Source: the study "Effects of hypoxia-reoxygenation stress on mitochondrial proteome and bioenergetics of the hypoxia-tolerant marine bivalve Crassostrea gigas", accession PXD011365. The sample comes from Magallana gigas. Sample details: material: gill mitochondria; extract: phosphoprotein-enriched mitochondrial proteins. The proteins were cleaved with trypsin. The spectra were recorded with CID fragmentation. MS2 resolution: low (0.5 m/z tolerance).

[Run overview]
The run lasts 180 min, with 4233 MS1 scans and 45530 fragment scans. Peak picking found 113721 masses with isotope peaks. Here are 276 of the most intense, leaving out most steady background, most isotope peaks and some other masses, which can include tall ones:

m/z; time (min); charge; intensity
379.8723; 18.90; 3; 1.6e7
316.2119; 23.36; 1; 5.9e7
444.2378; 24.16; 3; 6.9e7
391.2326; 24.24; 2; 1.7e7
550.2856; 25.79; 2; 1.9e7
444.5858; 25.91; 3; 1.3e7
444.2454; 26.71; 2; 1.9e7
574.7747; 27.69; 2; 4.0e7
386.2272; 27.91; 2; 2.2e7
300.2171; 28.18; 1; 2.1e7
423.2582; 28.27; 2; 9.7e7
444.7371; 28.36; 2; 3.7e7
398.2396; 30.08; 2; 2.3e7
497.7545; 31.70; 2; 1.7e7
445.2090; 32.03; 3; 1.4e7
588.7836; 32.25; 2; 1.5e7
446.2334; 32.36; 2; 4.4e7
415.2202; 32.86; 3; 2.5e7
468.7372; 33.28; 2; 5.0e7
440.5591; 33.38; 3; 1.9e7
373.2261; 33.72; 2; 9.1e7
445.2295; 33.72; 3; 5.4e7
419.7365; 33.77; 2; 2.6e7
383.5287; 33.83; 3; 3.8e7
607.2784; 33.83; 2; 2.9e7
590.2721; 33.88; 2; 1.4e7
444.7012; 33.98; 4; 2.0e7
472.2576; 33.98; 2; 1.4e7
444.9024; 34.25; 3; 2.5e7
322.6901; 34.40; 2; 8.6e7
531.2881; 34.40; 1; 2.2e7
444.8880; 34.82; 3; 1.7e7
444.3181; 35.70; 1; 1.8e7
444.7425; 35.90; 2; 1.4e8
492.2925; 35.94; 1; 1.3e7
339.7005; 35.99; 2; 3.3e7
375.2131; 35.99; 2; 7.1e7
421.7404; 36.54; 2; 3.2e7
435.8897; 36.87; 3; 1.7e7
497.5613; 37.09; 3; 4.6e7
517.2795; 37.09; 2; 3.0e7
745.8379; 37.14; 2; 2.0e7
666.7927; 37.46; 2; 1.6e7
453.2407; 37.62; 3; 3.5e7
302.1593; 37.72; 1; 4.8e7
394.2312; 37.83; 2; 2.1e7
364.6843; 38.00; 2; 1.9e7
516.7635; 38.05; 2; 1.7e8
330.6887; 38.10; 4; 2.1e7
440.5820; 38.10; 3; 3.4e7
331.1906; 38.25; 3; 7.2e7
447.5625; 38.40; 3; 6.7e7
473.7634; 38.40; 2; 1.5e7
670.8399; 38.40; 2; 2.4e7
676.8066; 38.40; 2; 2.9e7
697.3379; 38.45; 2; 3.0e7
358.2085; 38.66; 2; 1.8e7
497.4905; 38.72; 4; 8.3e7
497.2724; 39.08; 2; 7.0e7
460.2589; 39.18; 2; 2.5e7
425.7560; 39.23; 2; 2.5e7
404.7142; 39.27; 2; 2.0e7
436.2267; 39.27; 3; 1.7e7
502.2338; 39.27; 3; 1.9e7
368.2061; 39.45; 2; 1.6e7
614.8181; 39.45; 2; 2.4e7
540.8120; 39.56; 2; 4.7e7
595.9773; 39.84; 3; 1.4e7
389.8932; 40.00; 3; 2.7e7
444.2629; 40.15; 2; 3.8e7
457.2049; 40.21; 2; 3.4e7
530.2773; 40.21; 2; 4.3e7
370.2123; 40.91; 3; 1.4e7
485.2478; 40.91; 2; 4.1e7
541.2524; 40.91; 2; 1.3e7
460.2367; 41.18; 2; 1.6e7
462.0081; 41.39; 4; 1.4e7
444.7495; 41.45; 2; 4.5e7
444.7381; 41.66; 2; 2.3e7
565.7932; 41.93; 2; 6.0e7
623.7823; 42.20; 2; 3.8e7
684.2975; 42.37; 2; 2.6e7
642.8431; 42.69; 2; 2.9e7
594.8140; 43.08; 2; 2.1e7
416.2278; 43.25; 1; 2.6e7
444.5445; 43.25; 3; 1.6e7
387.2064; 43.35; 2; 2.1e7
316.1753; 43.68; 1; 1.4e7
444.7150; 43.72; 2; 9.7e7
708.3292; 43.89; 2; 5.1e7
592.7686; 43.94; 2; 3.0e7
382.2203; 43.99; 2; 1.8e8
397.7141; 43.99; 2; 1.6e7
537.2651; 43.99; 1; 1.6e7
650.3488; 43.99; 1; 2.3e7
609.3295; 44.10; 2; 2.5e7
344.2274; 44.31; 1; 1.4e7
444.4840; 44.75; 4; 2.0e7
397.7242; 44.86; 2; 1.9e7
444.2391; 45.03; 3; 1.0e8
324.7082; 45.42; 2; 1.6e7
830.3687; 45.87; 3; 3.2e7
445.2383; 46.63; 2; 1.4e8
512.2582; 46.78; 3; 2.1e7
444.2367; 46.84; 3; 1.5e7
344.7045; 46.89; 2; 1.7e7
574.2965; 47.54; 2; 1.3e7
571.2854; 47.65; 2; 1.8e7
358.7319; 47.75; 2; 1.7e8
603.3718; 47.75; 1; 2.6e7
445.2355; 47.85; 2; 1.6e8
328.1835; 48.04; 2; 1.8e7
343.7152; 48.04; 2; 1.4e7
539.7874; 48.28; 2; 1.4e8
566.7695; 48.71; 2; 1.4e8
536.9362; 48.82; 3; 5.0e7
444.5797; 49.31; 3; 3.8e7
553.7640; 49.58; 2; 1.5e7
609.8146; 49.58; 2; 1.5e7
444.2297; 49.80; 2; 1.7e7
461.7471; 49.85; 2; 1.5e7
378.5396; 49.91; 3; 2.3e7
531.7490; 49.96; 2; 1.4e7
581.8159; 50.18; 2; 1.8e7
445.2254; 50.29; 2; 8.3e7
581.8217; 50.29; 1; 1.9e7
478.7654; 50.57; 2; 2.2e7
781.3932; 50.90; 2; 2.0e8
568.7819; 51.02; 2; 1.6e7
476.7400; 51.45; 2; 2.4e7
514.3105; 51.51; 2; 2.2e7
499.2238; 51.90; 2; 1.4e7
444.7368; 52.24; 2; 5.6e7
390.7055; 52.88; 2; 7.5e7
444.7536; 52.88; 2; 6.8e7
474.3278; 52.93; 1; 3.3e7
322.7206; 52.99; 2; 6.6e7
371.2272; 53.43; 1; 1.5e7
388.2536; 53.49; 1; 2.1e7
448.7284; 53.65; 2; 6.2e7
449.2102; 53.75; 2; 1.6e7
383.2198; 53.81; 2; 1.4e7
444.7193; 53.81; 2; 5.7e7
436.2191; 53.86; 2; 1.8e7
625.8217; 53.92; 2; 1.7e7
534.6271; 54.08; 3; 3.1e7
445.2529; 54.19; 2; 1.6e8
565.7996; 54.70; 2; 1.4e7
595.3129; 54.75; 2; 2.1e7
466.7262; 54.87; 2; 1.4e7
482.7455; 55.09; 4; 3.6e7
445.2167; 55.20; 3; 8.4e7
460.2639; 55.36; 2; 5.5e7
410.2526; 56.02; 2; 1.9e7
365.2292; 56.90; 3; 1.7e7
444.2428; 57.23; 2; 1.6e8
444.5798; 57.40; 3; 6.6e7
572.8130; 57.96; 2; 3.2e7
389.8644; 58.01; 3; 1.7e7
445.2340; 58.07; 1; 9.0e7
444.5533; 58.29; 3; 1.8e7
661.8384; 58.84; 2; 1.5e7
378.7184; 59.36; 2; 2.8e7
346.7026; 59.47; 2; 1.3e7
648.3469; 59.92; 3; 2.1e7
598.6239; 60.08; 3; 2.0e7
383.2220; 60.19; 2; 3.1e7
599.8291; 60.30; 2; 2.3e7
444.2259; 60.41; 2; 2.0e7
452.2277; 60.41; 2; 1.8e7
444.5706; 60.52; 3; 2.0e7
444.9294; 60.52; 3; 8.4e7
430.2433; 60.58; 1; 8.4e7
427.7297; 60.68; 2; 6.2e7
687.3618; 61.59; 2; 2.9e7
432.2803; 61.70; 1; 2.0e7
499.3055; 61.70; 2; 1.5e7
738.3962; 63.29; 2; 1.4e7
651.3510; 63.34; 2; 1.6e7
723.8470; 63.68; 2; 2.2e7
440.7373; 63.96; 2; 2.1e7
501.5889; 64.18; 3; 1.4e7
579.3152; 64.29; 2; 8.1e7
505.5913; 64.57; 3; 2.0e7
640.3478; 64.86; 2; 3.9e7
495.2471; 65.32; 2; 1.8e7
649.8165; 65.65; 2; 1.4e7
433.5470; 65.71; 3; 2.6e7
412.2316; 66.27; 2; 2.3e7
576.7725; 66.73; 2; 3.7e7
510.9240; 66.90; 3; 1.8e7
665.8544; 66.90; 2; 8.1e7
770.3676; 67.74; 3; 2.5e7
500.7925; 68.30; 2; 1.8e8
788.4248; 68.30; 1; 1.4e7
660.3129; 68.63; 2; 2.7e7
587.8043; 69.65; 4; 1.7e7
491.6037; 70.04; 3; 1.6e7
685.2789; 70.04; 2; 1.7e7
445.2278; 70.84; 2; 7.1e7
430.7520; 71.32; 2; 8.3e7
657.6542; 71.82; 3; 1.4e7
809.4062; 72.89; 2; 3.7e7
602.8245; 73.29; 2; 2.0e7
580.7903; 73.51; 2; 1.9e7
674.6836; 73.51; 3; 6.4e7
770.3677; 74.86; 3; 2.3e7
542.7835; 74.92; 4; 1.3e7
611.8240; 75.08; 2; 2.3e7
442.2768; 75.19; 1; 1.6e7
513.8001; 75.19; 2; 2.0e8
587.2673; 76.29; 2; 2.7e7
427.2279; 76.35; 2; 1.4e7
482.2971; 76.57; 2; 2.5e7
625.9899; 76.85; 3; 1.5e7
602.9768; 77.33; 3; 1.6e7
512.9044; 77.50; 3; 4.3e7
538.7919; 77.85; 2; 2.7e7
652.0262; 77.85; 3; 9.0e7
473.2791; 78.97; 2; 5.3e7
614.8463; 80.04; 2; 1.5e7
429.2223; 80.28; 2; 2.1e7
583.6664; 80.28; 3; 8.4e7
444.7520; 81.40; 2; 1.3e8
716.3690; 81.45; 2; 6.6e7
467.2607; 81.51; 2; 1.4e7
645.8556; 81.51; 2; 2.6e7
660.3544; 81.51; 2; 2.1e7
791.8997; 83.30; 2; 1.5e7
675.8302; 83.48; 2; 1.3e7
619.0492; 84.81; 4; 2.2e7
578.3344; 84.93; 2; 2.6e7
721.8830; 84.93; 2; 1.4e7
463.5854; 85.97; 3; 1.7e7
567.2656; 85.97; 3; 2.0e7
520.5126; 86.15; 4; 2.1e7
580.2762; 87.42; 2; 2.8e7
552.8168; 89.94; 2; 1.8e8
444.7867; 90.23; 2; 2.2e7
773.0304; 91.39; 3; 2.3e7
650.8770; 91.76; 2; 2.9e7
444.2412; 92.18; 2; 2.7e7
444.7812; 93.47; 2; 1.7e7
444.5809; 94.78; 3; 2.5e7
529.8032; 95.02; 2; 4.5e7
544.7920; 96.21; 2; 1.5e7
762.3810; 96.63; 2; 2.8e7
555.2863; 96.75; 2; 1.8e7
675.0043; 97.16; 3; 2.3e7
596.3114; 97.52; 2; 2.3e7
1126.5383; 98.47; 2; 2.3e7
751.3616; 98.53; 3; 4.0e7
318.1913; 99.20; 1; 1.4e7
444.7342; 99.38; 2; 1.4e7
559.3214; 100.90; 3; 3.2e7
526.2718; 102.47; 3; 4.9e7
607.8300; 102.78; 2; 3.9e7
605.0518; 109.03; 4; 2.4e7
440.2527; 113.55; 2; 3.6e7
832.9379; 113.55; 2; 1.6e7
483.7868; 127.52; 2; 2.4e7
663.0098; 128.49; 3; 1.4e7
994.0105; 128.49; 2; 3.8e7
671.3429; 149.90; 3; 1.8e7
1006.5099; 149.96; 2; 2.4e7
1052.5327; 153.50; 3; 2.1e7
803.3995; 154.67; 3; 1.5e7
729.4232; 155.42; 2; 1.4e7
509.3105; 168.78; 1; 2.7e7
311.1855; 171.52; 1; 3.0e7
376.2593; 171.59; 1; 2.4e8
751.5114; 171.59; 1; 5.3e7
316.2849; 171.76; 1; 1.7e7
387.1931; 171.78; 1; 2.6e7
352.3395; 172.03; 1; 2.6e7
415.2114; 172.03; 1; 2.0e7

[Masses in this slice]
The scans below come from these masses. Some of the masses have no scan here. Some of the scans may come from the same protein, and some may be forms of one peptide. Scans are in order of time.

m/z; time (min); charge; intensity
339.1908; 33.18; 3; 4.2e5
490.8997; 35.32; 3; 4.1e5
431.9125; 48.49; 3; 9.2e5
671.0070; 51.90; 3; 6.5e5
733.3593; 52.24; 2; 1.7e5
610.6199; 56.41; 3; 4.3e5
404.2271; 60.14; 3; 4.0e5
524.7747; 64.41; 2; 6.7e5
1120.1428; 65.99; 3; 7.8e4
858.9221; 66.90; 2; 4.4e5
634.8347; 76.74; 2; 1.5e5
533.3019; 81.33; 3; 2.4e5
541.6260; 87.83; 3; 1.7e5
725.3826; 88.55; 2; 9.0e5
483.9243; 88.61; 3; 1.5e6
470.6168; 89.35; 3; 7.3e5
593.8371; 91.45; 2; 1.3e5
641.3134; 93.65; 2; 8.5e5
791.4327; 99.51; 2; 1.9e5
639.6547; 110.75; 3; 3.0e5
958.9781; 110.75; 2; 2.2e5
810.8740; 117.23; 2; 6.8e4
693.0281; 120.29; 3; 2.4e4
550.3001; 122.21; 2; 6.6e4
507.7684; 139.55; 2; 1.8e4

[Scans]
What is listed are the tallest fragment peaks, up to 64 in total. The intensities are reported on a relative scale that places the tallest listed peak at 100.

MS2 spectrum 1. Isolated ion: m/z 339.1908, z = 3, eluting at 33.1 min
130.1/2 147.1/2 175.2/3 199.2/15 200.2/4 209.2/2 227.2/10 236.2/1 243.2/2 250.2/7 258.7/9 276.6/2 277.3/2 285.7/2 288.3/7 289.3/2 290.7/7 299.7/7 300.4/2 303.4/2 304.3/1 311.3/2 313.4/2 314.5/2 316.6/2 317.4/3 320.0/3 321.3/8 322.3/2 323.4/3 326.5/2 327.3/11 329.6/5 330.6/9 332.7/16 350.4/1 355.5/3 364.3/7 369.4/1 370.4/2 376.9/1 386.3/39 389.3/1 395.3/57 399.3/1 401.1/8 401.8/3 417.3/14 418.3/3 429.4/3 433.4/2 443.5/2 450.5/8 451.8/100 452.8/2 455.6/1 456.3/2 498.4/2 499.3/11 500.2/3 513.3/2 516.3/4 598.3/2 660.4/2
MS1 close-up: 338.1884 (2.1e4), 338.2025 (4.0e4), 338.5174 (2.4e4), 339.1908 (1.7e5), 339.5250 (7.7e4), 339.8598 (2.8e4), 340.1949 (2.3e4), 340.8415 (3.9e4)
Labelled peaks:
ion	m/z
y1	175.2
y3	417.3
y4	516.3
y4(2+)	258.7
b5(2+)	300.4
b6(2+)	364.3
y4-NH3	499.3
y3 isotope	418.3
Proposed peptide: QENKVKNR
Match confidence: 0.25
Next best: LQQEVELR picked at isotope +1 (0.15)
The fragments do not clearly separate these candidates.
Source protein: protein-tyrosine-phosphatase (A0A8W8NU46, Magallana gigas), if the peptide is right

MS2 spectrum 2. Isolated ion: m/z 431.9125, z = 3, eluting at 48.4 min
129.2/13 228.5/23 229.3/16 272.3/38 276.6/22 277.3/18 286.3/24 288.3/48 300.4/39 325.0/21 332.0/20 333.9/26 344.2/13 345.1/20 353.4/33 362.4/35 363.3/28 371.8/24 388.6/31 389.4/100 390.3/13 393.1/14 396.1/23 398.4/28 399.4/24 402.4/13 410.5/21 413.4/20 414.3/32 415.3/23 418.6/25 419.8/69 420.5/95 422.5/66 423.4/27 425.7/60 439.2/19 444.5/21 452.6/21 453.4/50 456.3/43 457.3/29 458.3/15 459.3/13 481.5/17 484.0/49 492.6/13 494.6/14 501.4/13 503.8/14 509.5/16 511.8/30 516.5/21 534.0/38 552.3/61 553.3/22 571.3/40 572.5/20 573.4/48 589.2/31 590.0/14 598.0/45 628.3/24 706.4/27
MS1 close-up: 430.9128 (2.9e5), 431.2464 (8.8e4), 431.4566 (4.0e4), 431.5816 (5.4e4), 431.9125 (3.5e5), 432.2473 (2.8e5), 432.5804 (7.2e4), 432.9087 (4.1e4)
Labelled peaks:
ion	m/z
y2	288.3
y3	389.4
y4	552.3
y5(2+)	333.9
y6(2+)	362.4
y9(2+)	534.0
y10(2+)	598.0
b5	571.3
b5(2+)	286.3
b6	628.3
b7(2+)	371.8
b8(2+)	453.4
b9(2+)	503.8
y3 isotope	390.3
y4 isotope	553.3
b5 isotope	572.5
Proposed peptide: VKETLGNYTLR
Match confidence: 0.90
Next best: none
Source protein: Pyruvate dehydrogenase phosphatase regulatory subunit, mitochondrial (A0A8W8K5Y5, Magallana gigas)

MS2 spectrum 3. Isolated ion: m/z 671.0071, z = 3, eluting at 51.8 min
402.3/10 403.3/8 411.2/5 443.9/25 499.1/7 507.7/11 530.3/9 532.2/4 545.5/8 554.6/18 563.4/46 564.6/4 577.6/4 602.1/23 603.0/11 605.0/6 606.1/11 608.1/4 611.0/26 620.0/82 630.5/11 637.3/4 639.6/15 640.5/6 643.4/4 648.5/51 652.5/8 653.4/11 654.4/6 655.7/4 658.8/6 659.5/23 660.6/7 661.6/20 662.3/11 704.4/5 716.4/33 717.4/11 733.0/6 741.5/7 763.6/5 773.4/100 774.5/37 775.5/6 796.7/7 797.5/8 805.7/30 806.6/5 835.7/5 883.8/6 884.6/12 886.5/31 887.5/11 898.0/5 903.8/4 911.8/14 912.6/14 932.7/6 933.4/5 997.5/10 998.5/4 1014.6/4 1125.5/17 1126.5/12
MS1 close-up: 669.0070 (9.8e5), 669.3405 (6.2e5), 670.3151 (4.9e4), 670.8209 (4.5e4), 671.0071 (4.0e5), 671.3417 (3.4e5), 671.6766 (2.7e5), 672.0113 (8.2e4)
Labelled peaks:
ion	m/z
y4	402.3
y5	530.3
y6	659.5
y7	716.4
y8	773.4
y9	886.5
y9(2+)	443.9
y10	1014.6
y10(2+)	507.7
y12(2+)	608.1
y18(2+)	911.8
b8	797.5
b9	884.6
b10	997.5
b11	1125.5
b11(2+)	563.4
b12(2+)	620.0
b13(2+)	648.5
b15(2+)	741.5
b16(2+)	805.7
b12-H2O(2+)	611.0
b13-H2O(2+)	639.6
y6 isotope	660.6
y7 isotope	717.4
y8 isotope	774.5
y9 isotope	887.5
b10 isotope	998.5
b11 isotope	1126.5
Proposed peptide: STSSSHPISIQIGGEQPSAK
Match confidence: 0.99
Next best: none
Source protein: Sodium/hydrogen exchanger (A0A8W8IUB7, Magallana gigas)

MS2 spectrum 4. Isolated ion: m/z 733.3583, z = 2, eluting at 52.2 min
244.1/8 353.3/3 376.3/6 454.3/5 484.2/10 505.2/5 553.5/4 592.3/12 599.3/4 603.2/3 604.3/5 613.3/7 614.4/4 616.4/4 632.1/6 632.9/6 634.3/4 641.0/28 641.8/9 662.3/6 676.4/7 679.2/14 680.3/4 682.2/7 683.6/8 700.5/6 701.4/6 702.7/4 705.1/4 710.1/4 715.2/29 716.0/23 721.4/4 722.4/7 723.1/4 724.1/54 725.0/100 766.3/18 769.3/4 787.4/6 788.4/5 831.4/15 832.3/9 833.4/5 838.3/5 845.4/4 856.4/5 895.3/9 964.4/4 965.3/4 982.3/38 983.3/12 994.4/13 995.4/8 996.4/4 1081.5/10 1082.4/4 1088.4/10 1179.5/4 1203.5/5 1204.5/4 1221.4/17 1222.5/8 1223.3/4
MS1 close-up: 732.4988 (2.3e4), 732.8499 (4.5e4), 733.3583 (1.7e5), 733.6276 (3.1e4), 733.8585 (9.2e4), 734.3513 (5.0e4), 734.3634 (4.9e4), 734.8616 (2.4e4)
Labelled peaks:
ion	m/z
y3	376.3
y4	505.2
y5	592.3
y6	679.2
y7	766.3
y8	895.3
y9	982.3
y10	1081.5
b5	484.2
b7	700.5
b8	787.4
y6-NH3	662.3
y9-H2O	964.4
b8-H2O	769.3
b9-H2O	856.4
a3	244.1
precursor-H2O(2+)	724.1
y6 isotope	680.3
y9 isotope	983.3
y10 isotope	1082.4
Proposed peptide: ALSLVSESSSESNR
Match confidence: 0.99
Next best: none
Source protein: Uncharacterized protein (CGI_10028569, K1QAA2, Magallana gigas)

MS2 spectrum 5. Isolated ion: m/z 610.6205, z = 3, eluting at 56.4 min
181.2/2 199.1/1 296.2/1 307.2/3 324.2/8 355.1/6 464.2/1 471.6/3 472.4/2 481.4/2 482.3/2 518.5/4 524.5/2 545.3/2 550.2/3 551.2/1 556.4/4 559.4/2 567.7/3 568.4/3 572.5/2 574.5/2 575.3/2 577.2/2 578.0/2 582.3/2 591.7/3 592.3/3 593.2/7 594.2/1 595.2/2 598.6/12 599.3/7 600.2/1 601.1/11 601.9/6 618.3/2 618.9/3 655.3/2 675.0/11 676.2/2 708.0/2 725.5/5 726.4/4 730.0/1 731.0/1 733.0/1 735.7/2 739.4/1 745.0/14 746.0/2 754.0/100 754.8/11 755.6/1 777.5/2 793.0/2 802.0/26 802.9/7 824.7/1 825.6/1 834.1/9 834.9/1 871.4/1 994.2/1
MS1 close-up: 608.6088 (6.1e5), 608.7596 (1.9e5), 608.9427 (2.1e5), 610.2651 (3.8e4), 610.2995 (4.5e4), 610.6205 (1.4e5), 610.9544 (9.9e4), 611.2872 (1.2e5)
Labelled peaks:
ion	m/z
y4	518.5
y5	655.3
y12(2+)	675.0
y13(2+)	725.5
y14(2+)	754.0
y15(2+)	834.1
b2	324.2
y14-H2O(2+)	745.0
Proposed peptide: YC[Carbamidomethyl]GTITSTGYAHTLER
Match confidence: 0.99
Next best: none
Source protein: Pyruvate dehydrogenase phosphatase regulatory subunit, mitochondrial (A0A8W8K5Y5, Magallana gigas)

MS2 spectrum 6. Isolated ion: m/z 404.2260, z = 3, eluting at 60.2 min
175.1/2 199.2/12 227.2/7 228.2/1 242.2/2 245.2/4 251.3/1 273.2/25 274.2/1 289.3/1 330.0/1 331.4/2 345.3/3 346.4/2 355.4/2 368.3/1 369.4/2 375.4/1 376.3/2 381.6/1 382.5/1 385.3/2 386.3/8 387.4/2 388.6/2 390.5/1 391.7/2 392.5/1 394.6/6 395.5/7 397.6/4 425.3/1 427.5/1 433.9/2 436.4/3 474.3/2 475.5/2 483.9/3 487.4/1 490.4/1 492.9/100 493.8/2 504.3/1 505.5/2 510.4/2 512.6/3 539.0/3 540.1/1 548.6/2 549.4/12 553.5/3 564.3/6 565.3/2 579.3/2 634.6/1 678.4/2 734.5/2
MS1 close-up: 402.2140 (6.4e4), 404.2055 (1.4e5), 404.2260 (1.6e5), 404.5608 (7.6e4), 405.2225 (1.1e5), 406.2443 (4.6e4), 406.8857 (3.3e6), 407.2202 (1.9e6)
Labelled peaks:
ion	m/z
y3	345.3
y4	474.3
y7(2+)	436.4
y8(2+)	492.9
y9(2+)	549.4
b2	227.2
a2	199.2
Proposed peptide: LILHEMEAVR
Match confidence: 0.99
Next best: none
Source protein: Anoctamin (CGI_10017148, K1QNT4, Magallana gigas)

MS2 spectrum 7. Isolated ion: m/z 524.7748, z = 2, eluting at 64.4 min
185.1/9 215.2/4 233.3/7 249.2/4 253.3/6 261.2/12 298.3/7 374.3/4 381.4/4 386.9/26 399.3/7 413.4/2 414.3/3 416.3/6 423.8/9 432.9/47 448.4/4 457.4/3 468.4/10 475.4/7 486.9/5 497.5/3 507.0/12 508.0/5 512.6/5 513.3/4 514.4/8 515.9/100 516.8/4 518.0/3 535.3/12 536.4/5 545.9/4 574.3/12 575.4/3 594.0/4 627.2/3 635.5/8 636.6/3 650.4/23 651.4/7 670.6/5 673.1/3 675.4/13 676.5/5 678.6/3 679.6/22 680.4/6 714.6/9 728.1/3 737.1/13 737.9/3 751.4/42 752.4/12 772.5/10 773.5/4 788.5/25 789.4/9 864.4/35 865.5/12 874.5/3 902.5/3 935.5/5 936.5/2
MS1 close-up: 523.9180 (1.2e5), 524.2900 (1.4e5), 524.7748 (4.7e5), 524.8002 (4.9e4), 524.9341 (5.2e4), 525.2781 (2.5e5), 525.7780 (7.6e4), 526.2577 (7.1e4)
Labelled peaks:
ion	m/z
y3	448.4
y4	535.3
y5	650.4
y6	751.4
y7	864.4
y7(2+)	432.9
y8	935.5
y8(2+)	468.4
b2	185.1
b3	298.3
b4	399.3
b5	514.4
b8	874.5
y7-H2O(2+)	423.8
precursor-H2O(2+)	515.9
y4 isotope	536.4
y5 isotope	651.4
y6 isotope	752.4
y7 isotope	865.5
y8 isotope	936.5
Proposed peptide: LALTDSC[Carbamidomethyl]LR
Match confidence: 0.99
Next best: none
Source protein: Neurotransmitter-gated ion-channel ligand-binding domain-containing protein (A0A8W8IUX9, Magallana gigas)

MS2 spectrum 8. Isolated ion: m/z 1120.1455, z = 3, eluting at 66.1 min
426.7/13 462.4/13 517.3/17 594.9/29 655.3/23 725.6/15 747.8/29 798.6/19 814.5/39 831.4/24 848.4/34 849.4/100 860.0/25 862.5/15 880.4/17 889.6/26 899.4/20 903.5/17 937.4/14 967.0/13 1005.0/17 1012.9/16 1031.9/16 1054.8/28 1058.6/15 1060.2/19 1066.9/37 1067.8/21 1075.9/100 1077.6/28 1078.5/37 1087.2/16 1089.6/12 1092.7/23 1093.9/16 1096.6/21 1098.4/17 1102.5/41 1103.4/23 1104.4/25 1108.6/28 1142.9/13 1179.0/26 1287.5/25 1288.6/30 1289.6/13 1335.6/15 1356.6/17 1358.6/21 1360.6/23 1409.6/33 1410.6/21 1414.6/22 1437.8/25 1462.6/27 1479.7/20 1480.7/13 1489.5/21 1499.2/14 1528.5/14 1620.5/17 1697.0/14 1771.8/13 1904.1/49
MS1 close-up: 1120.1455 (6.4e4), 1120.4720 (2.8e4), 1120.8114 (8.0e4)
Labelled peaks: none made
Proposed peptide: no peptide assigned

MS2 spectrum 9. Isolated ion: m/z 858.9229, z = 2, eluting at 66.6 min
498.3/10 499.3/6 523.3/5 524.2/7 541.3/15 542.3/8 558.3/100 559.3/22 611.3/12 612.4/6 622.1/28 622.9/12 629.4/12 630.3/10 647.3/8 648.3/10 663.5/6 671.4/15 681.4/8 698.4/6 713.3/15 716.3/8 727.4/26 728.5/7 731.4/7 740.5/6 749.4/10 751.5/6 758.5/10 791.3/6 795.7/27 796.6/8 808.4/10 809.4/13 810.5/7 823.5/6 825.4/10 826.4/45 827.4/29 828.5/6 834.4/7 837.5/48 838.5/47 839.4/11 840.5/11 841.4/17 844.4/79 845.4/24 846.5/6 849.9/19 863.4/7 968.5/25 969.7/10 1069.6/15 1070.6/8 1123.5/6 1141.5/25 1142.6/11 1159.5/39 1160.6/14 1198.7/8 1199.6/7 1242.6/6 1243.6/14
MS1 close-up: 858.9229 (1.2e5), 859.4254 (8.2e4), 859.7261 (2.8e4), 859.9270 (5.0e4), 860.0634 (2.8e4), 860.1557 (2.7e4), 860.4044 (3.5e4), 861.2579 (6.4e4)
Labelled peaks:
ion	m/z
y5	558.3
y6	671.4
y7	758.5
y9	968.5
y10	1069.6
y11	1198.7
y14(2+)	751.5
b6	648.3
b7	749.4
b11	1159.5
y5-NH3	541.3
b7-H2O	731.4
b8-H2O	844.4
b11-H2O	1141.5
a8	834.4
precursor-H2O(2+)	849.9
y5 isotope	559.3
b8-H2O isotope	845.4
y9 isotope	969.7
y10 isotope	1070.6
b11-H2O isotope	1142.6
b11 isotope	1160.6
y11 isotope	1199.6
Proposed peptide: SQSSEETLPSLPQSAR
Match confidence: 0.90
Next best: none
Source protein: Pyruvate dehydrogenase phosphatase regulatory subunit, mitochondrial (A0A8W8K5Y5, Magallana gigas)

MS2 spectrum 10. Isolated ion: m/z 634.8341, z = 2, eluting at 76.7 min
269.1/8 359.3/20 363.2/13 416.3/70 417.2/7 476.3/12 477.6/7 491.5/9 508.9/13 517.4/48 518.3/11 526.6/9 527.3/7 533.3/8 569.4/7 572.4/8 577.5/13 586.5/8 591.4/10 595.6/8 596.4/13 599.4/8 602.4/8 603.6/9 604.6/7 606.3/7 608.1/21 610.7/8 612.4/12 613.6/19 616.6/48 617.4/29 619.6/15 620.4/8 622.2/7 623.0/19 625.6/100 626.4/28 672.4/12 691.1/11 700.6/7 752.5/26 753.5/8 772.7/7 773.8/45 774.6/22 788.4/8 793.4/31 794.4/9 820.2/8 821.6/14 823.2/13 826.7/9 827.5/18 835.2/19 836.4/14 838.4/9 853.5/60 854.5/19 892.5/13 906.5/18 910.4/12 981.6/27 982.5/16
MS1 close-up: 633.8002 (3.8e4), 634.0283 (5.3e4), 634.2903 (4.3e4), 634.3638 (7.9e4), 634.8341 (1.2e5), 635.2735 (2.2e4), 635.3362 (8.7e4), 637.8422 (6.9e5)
Labelled peaks:
ion	m/z
y3	359.3
y4	416.3
y5	517.4
y7	793.4
y8	906.5
y10(2+)	599.4
b3	363.2
b4	476.3
b6	752.5
b7	853.5
b8	910.4
y6-H2O	612.4
b8-H2O	892.5
precursor-H2O(2+)	625.6
y4 isotope	417.2
y5 isotope	518.3
b6 isotope	753.5
y7 isotope	794.4
b7 isotope	854.5
Proposed peptide: AYQLYLTGPSR
Match confidence: 0.99
Next best: none
Source protein: B box-type domain-containing protein (A0A8W8MLU0, Magallana gigas)

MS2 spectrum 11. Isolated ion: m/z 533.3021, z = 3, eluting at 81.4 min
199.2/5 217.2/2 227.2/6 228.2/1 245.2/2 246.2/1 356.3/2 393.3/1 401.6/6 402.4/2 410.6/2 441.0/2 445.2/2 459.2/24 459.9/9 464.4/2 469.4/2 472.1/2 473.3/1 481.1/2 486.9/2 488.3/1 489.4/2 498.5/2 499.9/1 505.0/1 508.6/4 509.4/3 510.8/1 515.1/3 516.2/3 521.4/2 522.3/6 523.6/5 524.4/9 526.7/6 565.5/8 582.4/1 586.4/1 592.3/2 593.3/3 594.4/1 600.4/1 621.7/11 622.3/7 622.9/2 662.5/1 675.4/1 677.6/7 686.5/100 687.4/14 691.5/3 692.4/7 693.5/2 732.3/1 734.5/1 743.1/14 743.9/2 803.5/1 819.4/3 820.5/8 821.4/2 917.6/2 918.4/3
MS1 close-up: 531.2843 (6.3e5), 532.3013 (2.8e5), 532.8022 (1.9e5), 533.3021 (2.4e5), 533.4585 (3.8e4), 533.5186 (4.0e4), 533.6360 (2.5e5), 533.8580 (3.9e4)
Labelled peaks:
ion	m/z
y4	516.2
y9(2+)	565.5
y10(2+)	621.7
y11(2+)	686.5
y12(2+)	743.1
b2	227.2
b4	469.4
a2	199.2
Proposed peptide: ILELLNEKENNIR
Match confidence: 0.99
Next best: none
Source protein: Uncharacterized protein (A0A8W8N765, Magallana gigas)

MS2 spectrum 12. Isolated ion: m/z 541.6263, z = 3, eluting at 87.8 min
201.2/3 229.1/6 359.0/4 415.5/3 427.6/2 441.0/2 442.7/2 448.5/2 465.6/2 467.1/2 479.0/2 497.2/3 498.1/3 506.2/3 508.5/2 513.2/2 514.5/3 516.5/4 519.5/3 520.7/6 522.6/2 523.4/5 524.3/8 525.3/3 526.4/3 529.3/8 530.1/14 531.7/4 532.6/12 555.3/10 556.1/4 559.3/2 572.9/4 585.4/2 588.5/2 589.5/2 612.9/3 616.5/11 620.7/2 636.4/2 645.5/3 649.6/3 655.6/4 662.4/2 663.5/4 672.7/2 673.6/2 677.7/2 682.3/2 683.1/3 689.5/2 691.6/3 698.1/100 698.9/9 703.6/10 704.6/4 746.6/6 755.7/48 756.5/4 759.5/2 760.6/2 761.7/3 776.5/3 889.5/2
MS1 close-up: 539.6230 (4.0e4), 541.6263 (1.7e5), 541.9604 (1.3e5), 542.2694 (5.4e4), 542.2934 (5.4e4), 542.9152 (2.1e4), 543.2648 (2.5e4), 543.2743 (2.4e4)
Labelled peaks:
ion	m/z
y9(2+)	516.5
y10(2+)	572.9
y11(2+)	616.5
y12(2+)	698.1
y13(2+)	755.7
b2	229.1
b12(2+)	703.6
Proposed peptide: IDYSLLQKDVETAK
Match confidence: 0.95
Next best: none
Source protein: FUN14 domain-containing protein 1 (A0A8W8J2F1, Magallana gigas)

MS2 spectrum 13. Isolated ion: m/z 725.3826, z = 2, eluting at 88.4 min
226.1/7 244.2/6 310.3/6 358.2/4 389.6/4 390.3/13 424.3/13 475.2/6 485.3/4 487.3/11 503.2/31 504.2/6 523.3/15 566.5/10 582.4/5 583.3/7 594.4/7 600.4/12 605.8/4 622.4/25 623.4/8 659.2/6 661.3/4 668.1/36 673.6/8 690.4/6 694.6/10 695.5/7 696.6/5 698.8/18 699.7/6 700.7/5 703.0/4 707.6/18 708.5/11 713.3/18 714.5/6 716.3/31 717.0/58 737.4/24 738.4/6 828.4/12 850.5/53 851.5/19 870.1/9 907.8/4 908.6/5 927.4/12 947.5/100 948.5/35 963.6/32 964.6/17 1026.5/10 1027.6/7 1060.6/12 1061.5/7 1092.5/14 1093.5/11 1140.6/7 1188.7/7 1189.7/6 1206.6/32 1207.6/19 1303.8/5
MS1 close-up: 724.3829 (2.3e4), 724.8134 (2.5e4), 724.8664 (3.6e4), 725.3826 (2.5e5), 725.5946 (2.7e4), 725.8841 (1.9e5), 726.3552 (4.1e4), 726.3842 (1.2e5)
Labelled peaks:
ion	m/z
y2	310.3
y3	424.3
y4	523.3
y5	622.4
y6	737.4
y7	850.5
y8	963.6
y9	1092.5
y10	1206.6
y11(2+)	668.1
b2	244.2
b3	358.2
b4	487.3
b5	600.4
b6	713.3
b7	828.4
b8	927.4
b9	1026.5
b10	1140.6
y10-H2O	1188.7
b2-H2O	226.1
b5-H2O	582.4
b5-NH3	583.3
precursor-H2O(2+)	716.3
y5 isotope	623.4
b6 isotope	714.5
y6 isotope	738.4
y7 isotope	851.5
y8 isotope	964.6
b9 isotope	1027.6
y9 isotope	1093.5
y10 isotope	1207.6
Proposed peptide: DKNEILDVVNYK
Match confidence: 0.99
Next best: none
Source protein: FUN14 domain-containing protein 1 (A0A8W8J2F1, Magallana gigas)

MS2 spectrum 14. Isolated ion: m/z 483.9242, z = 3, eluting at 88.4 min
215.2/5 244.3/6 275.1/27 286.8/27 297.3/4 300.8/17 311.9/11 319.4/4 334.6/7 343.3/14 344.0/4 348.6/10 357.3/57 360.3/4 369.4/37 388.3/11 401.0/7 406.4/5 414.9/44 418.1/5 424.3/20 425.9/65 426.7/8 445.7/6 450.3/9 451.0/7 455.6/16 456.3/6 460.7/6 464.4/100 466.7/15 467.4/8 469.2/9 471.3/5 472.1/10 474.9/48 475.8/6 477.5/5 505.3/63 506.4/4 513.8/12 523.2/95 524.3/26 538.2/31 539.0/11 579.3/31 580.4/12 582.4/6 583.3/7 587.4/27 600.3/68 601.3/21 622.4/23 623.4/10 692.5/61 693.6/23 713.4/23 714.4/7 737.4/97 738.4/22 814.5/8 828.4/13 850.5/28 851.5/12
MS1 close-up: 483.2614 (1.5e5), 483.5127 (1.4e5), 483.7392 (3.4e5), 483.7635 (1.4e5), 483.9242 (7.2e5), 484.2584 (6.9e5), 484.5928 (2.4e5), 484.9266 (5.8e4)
The same neutral mass as scan 13, at another charge and at about the same time. The peaks in common include that scan's b5, b6, b7, y3, y4, y5, y6 and y7.
Labelled peaks:
ion	m/z
y3	424.3
y4	523.2
y5	622.4
y5(2+)	311.9
y6	737.4
y6(2+)	369.4
y7	850.5
y7(2+)	425.9
b5	600.3
b5(2+)	300.8
b6	713.4
b6(2+)	357.3
b7	828.4
b7(2+)	414.9
b8(2+)	464.4
b9(2+)	513.8
y4-H2O	505.3
b4-H2O	469.2
b5-NH3	583.3
y4-H2O isotope	506.4
y4 isotope	524.3
b5 isotope	601.3
y5 isotope	623.4
b6 isotope	714.4
y6 isotope	738.4
y7 isotope	851.5
Proposed peptide: DKNEILDVVNYK
Match confidence: 0.99
Next best: none
Source protein: FUN14 domain-containing protein 1 (A0A8W8J2F1, Magallana gigas)

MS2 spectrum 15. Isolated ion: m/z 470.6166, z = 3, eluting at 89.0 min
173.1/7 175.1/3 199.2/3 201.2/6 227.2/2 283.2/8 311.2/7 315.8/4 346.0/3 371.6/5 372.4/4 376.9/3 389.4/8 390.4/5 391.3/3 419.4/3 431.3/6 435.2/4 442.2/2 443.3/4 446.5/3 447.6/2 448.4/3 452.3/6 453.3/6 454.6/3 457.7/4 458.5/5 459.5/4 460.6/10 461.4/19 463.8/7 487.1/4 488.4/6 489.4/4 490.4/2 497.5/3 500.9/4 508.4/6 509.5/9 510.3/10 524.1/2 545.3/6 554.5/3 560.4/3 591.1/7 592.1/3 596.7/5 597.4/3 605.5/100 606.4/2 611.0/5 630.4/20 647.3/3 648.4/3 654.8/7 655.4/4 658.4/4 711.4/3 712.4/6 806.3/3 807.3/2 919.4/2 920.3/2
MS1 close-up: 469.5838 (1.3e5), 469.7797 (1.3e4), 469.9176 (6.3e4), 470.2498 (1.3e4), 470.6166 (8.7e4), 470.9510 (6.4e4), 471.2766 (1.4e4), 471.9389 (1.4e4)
Labelled peaks: none made
Proposed peptide: no peptide assigned

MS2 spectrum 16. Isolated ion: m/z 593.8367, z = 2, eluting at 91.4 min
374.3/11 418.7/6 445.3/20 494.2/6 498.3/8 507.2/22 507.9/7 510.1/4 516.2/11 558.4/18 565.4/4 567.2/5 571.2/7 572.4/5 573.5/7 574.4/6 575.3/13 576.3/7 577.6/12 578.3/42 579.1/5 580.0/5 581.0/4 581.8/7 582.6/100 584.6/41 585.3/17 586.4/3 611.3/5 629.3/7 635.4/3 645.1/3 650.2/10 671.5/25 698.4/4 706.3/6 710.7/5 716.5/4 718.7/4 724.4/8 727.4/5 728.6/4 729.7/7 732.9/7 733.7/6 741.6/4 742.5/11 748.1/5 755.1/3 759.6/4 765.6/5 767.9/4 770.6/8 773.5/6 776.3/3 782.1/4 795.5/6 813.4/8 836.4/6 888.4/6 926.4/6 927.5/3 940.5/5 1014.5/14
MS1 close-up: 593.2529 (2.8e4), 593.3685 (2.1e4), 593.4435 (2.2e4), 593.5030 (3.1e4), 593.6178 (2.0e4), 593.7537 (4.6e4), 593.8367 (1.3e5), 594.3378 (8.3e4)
Labelled peaks:
ion	m/z
y3	374.3
y4	445.3
y5	558.4
y6	671.5
y7	770.6
y9	1014.5
b5	516.2
b6	629.3
b7	742.5
b8	813.4
b5-H2O	498.3
b6-H2O	611.3
b7-H2O	724.4
b8-H2O	795.5
precursor-H2O(2+)	584.6
Proposed peptide: TADEVLLANLK
Match confidence: 0.99
Next best: none
Source protein: Sorting nexin (CGI_10006896, K1PEW1, Magallana gigas)

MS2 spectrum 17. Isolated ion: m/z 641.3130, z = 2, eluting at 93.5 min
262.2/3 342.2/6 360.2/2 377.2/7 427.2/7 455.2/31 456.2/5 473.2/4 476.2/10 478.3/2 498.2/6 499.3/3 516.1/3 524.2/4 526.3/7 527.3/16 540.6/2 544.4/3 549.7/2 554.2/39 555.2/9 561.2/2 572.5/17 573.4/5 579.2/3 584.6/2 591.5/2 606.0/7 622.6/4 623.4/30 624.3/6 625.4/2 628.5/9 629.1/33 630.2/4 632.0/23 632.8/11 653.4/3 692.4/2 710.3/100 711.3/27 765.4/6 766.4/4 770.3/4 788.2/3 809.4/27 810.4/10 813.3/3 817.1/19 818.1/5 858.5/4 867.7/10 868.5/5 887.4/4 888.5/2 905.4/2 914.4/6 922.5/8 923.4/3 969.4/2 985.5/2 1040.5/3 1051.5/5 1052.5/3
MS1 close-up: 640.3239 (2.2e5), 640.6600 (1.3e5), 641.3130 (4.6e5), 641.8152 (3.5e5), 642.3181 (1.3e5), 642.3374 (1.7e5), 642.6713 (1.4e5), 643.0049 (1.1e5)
Labelled peaks:
ion	m/z
y2	262.2
y3	377.2
y4	476.2
y5	623.4
y6	710.3
y7	809.4
y8	922.5
y9	1051.5
y9(2+)	526.3
b4	473.2
b5	572.5
y6-H2O	692.4
b3-H2O	342.2
b4-H2O	455.2
b5-H2O	554.2
b8-H2O	887.4
b4-H2O isotope	456.2
b5-H2O isotope	555.2
b5 isotope	573.4
y5 isotope	624.3
y6 isotope	711.3
y7 isotope	810.4
b8-H2O isotope	888.5
y8 isotope	923.4
y9 isotope	1052.5
Proposed peptide: ETELVSFVDDK
Match confidence: 0.99
Next best: none
Source protein: Thioredoxin domain-containing protein (A0A8W8I334, Magallana gigas)

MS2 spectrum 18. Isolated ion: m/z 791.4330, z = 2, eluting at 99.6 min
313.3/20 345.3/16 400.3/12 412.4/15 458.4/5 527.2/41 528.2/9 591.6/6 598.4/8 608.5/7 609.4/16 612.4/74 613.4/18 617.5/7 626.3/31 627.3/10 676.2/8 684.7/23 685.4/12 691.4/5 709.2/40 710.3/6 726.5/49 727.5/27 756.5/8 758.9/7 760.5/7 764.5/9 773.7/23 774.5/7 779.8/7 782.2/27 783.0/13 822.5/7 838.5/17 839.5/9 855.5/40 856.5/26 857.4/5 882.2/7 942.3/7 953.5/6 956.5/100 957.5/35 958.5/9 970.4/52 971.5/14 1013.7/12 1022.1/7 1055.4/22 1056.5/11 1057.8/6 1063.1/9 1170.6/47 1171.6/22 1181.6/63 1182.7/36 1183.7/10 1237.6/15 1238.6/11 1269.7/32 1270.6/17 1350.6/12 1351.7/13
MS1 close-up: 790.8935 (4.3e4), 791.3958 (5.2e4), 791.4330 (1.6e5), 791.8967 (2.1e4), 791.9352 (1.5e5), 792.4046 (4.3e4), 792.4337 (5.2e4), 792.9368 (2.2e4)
Labelled peaks:
ion	m/z
y3	345.3
y4	458.4
y6	612.4
y7	726.5
y8	855.5
y9	956.5
y11	1170.6
y12	1269.7
b3	313.3
b4	412.4
b5	527.2
b6	626.3
b7	727.5
b8	856.5
b9	970.4
b12	1237.6
b13	1350.6
y13-NH3	1351.7
b6-H2O	608.5
b6-NH3	609.4
b9-NH3	953.5
a6	598.4
b8-H2O or y8-NH3	838.5
b5 isotope	528.2
y6 isotope	613.4
b6 isotope	627.3
b8 isotope	857.4
y9 isotope	957.5
b9 isotope	971.5
y11 isotope	1171.6
b12 isotope	1238.6
y12 isotope	1270.6
Proposed peptide: [Carbamidomethyl]-VGVVDVTENPGLLGR
Match confidence: 0.65
Next best: none
Source protein: Thioredoxin domain-containing protein (A0A8W8I334, Magallana gigas), if the peptide is right

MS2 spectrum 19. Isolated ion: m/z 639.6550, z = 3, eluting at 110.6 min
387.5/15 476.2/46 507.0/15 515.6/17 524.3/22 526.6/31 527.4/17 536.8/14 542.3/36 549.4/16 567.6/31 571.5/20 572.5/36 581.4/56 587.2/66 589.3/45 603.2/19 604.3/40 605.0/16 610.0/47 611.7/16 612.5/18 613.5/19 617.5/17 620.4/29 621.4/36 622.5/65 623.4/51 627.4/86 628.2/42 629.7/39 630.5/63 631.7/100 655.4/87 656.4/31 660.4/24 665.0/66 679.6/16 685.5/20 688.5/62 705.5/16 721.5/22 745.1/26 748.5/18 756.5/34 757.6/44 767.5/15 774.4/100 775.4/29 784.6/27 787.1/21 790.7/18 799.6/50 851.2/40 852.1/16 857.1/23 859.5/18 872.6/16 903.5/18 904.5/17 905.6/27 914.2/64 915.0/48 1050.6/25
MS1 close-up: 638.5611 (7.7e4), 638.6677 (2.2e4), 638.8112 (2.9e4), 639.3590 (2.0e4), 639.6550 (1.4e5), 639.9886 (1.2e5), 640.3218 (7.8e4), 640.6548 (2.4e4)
Labelled peaks:
ion	m/z
y4	476.2
y5	589.3
y6	660.4
y7	774.4
y10(2+)	581.4
y11(2+)	631.7
y12(2+)	688.5
y13(2+)	745.1
y15(2+)	859.5
b5	542.3
b6	655.4
b7	756.5
b10(2+)	572.5
b11(2+)	629.7
b12(2+)	665.0
b13(2+)	721.5
b14(2+)	799.6
b15(2+)	857.1
b11-H2O(2+)	620.4
b16-H2O(2+)	905.6
b5-H2O or y9(2+)	524.3
b6 isotope	656.4
y7 isotope	775.4
Proposed peptide: AQTQLLTNC[Carbamidomethyl]INALRDDA
Match confidence: 0.99
Next best: none
Source protein: Sorting nexin (CGI_10006896, K1PEW1, Magallana gigas)

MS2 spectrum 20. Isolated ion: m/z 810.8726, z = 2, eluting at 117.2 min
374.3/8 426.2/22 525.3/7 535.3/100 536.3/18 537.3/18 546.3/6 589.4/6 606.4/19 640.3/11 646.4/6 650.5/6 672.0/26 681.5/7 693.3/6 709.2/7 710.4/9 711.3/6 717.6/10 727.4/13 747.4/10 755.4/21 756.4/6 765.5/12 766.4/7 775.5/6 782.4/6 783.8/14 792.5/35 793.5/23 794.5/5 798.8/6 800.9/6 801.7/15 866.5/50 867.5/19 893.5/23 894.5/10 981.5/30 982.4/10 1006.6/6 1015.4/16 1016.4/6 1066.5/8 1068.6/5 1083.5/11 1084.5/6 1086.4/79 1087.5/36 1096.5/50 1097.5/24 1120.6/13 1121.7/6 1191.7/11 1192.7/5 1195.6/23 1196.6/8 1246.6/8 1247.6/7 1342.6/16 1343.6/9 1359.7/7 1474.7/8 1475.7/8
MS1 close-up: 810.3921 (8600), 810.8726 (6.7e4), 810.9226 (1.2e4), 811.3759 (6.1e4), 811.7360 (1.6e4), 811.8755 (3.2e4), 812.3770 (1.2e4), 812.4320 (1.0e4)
Labelled peaks:
ion	m/z
y4	535.3
y5	606.4
y7	866.5
y8	981.5
y9	1096.5
y10	1195.6
y11	1342.6
y11(2+)	672.0
b3	426.2
b4	525.3
b5	640.3
b6	755.4
b8	1015.4
b9	1086.4
b12	1474.7
b9-H2O	1068.6
a6	727.4
precursor-H2O(2+)	801.7
y4 isotope	536.3
b6 isotope	756.4
y7 isotope	867.5
y8 isotope	982.4
b8 isotope	1016.4
b9 isotope	1087.5
y9 isotope	1097.5
y10 isotope	1196.6
y11 isotope	1343.6
b12 isotope	1475.7
Proposed peptide: MFFVDDPYAPYQK
Match confidence: 0.99
Next best: none
Source protein: Large ribosomal subunit protein bL35m (CGI_10028116, K1QXV7, Magallana gigas)

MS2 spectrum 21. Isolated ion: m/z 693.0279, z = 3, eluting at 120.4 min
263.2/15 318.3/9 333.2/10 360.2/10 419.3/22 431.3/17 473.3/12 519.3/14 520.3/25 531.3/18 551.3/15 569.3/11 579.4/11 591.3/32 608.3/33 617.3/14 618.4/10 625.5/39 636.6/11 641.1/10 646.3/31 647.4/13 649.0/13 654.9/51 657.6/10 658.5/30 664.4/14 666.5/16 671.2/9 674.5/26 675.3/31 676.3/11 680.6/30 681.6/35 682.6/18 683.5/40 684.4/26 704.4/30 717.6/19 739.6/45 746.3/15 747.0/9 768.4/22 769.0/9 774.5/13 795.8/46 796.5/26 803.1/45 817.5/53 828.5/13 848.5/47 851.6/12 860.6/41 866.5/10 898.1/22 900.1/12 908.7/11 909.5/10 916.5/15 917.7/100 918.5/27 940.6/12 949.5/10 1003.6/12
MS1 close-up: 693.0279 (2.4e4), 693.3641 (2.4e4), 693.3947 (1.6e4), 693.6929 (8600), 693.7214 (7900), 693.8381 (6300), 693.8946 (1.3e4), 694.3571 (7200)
Relative to scan 14, the neutral mass is about 627.31 Da heavier. Recurring here: scan 14's b7. Moved by the same mass, divided by the ion's charge: scan 14's y5(2+) to 625.5 (y10(2+) here), y7(2+) to 739.6 (y12(2+) here).
Labelled peaks:
ion	m/z
y4	531.3
y5	646.3
y6	774.5
y10(2+)	625.5
y12(2+)	739.6
y13(2+)	795.8
y14(2+)	860.6
y15(2+)	917.7
y16(3+)	654.9
b7	828.5
y5 isotope	647.4
Proposed peptide: DKNEILDVVNYKDGWLR
Match confidence: 0.99
Next best: none
Source protein: FUN14 domain-containing protein 1 (A0A8W8J2F1, Magallana gigas)

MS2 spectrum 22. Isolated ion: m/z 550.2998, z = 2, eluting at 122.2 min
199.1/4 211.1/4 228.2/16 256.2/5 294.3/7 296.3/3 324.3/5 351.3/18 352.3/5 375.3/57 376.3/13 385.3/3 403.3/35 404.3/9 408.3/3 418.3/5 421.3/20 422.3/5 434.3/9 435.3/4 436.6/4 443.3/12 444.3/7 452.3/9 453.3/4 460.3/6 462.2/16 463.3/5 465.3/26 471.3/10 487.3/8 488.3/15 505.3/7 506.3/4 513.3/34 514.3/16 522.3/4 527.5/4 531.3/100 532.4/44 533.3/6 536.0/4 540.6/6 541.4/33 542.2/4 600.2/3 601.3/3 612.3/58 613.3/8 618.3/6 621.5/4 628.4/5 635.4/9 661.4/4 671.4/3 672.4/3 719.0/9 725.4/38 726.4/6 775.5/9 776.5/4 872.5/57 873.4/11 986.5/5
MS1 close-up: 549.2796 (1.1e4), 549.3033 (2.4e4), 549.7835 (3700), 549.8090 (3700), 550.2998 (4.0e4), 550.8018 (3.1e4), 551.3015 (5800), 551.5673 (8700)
Labelled peaks:
ion	m/z
y2	294.3
y3	408.3
y4	465.3
y5	612.3
y6	725.4
y7	872.5
y8	986.5
b2	228.2
b3	375.3
b4	488.3
b5	635.4
b2-NH3	211.1
b4-NH3	471.3
b5-NH3	618.3
a4	460.3
precursor-H2O(2+)	541.4
b3 isotope	376.3
y5 isotope	613.3
y6 isotope	726.4
y7 isotope	873.4
Proposed peptide: LNFLFGNFK
Match confidence: 0.99
Next best: none
Source protein: B box-type domain-containing protein (A0A8W8MLU0, Magallana gigas)

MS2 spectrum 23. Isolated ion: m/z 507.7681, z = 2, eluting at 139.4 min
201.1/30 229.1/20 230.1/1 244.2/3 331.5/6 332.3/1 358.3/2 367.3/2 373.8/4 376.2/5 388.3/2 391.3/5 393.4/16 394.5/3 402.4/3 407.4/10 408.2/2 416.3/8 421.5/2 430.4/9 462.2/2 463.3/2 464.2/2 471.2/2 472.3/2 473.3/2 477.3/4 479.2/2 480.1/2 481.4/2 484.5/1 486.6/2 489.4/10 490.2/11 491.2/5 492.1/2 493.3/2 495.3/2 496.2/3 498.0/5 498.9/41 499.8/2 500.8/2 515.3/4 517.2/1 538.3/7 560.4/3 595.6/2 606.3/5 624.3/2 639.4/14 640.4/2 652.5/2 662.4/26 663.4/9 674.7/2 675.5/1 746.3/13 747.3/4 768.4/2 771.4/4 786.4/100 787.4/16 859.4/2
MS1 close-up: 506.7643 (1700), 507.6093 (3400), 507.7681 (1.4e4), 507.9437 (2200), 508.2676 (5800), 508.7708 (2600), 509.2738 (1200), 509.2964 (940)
Labelled peaks:
ion	m/z
y2	244.2
y3	391.3
y4	538.3
y5	639.4
y6	786.4
b2	229.1
b3	376.2
b4	477.3
b6	771.4
b5-H2O	606.3
a2	201.1
precursor-H2O(2+)	498.9
y5 isotope	640.4
y6 isotope	787.4
Proposed peptide: DIFTFFPK
Match confidence: 0.99
Next best: none
Source protein: NOL1/NOP2/Sun domain family member 4 (A0A8W8JCZ5, Magallana gigas)

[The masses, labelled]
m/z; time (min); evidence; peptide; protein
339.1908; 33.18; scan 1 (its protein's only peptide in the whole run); QENKVKNR (only a guess); protein-tyrosine-phosphatase (A0A8W8NU46), if the peptide is right (rests on one peptide)
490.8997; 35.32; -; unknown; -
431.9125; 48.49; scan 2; VKETLGNYTLR; Pyruvate dehydrogenase phosphatase regulatory subunit, mitochondrial (A0A8W8K5Y5)
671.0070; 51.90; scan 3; STSSSHPISIQIGGEQPSAK; Sodium/hydrogen exchanger (A0A8W8IUB7)
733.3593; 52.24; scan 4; ALSLVSESSSESNR; Uncharacterized protein (K1QAA2)
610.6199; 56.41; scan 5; YC[Carbamidomethyl]GTITSTGYAHTLER; Pyruvate dehydrogenase phosphatase regulatory subunit, mitochondrial (A0A8W8K5Y5)
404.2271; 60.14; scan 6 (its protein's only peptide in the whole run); LILHEMEAVR; Anoctamin (K1QNT4) (rests on one peptide)
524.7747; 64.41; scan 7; LALTDSC[Carbamidomethyl]LR; Neurotransmitter-gated ion-channel ligand-binding domain-containing protein (A0A8W8IUX9)
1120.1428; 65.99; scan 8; unknown; -
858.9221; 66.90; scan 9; SQSSEETLPSLPQSAR; Pyruvate dehydrogenase phosphatase regulatory subunit, mitochondrial (A0A8W8K5Y5)
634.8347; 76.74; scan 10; AYQLYLTGPSR; B box-type domain-containing protein (A0A8W8MLU0)
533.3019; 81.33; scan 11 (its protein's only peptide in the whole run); ILELLNEKENNIR; Uncharacterized protein (A0A8W8N765) (rests on one peptide)
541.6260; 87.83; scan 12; IDYSLLQKDVETAK; FUN14 domain-containing protein 1 (A0A8W8J2F1)
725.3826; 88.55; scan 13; DKNEILDVVNYK; FUN14 domain-containing protein 1 (A0A8W8J2F1)
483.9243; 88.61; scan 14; DKNEILDVVNYK; FUN14 domain-containing protein 1 (A0A8W8J2F1)
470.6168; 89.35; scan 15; unknown; -
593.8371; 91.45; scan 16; TADEVLLANLK; Sorting nexin (K1PEW1)
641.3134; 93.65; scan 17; ETELVSFVDDK; Thioredoxin domain-containing protein (A0A8W8I334)
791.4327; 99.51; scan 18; [Carbamidomethyl]-VGVVDVTENPGLLGR (uncertain); Thioredoxin domain-containing protein (A0A8W8I334), if the peptide is right
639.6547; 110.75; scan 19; AQTQLLTNC[Carbamidomethyl]INALRDDA; Sorting nexin (K1PEW1)
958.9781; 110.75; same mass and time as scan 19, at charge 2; AQTQLLTNC[Carbamidomethyl]INALRDDA; Sorting nexin (K1PEW1)
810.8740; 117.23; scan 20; MFFVDDPYAPYQK; Large ribosomal subunit protein bL35m (K1QXV7)
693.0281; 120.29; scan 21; DKNEILDVVNYKDGWLR; FUN14 domain-containing protein 1 (A0A8W8J2F1)
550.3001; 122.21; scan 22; LNFLFGNFK; B box-type domain-containing protein (A0A8W8MLU0)
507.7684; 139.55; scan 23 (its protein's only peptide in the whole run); DIFTFFPK; NOL1/NOP2/Sun domain family member 4 (A0A8W8JCZ5) (rests on one peptide)

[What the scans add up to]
- Scans 2, 5 and 9: 3 peptides of Pyruvate dehydrogenase phosphatase regulatory subunit, mitochondrial (A0A8W8K5Y5, Magallana gigas). These scans cover residues 45-60, 449-459 and 813-828 of its 896 residues.
- Scans 10 and 22: 2 peptides of B box-type domain-containing protein (A0A8W8MLU0, Magallana gigas). These scans cover residues 88-96 and 388-398 of its 492 residues.
- Scans 12, 13, 14 and 21: 3 peptides of FUN14 domain-containing protein 1 (A0A8W8J2F1, Magallana gigas). These scans cover residues 6-22 and 80-93 of its 203 residues.
- Scans 16 and 19: 2 peptides of Sorting nexin (CGI_10006896, K1PEW1, Magallana gigas). These scans cover residues 195-205 and 391-407 of its 407 residues.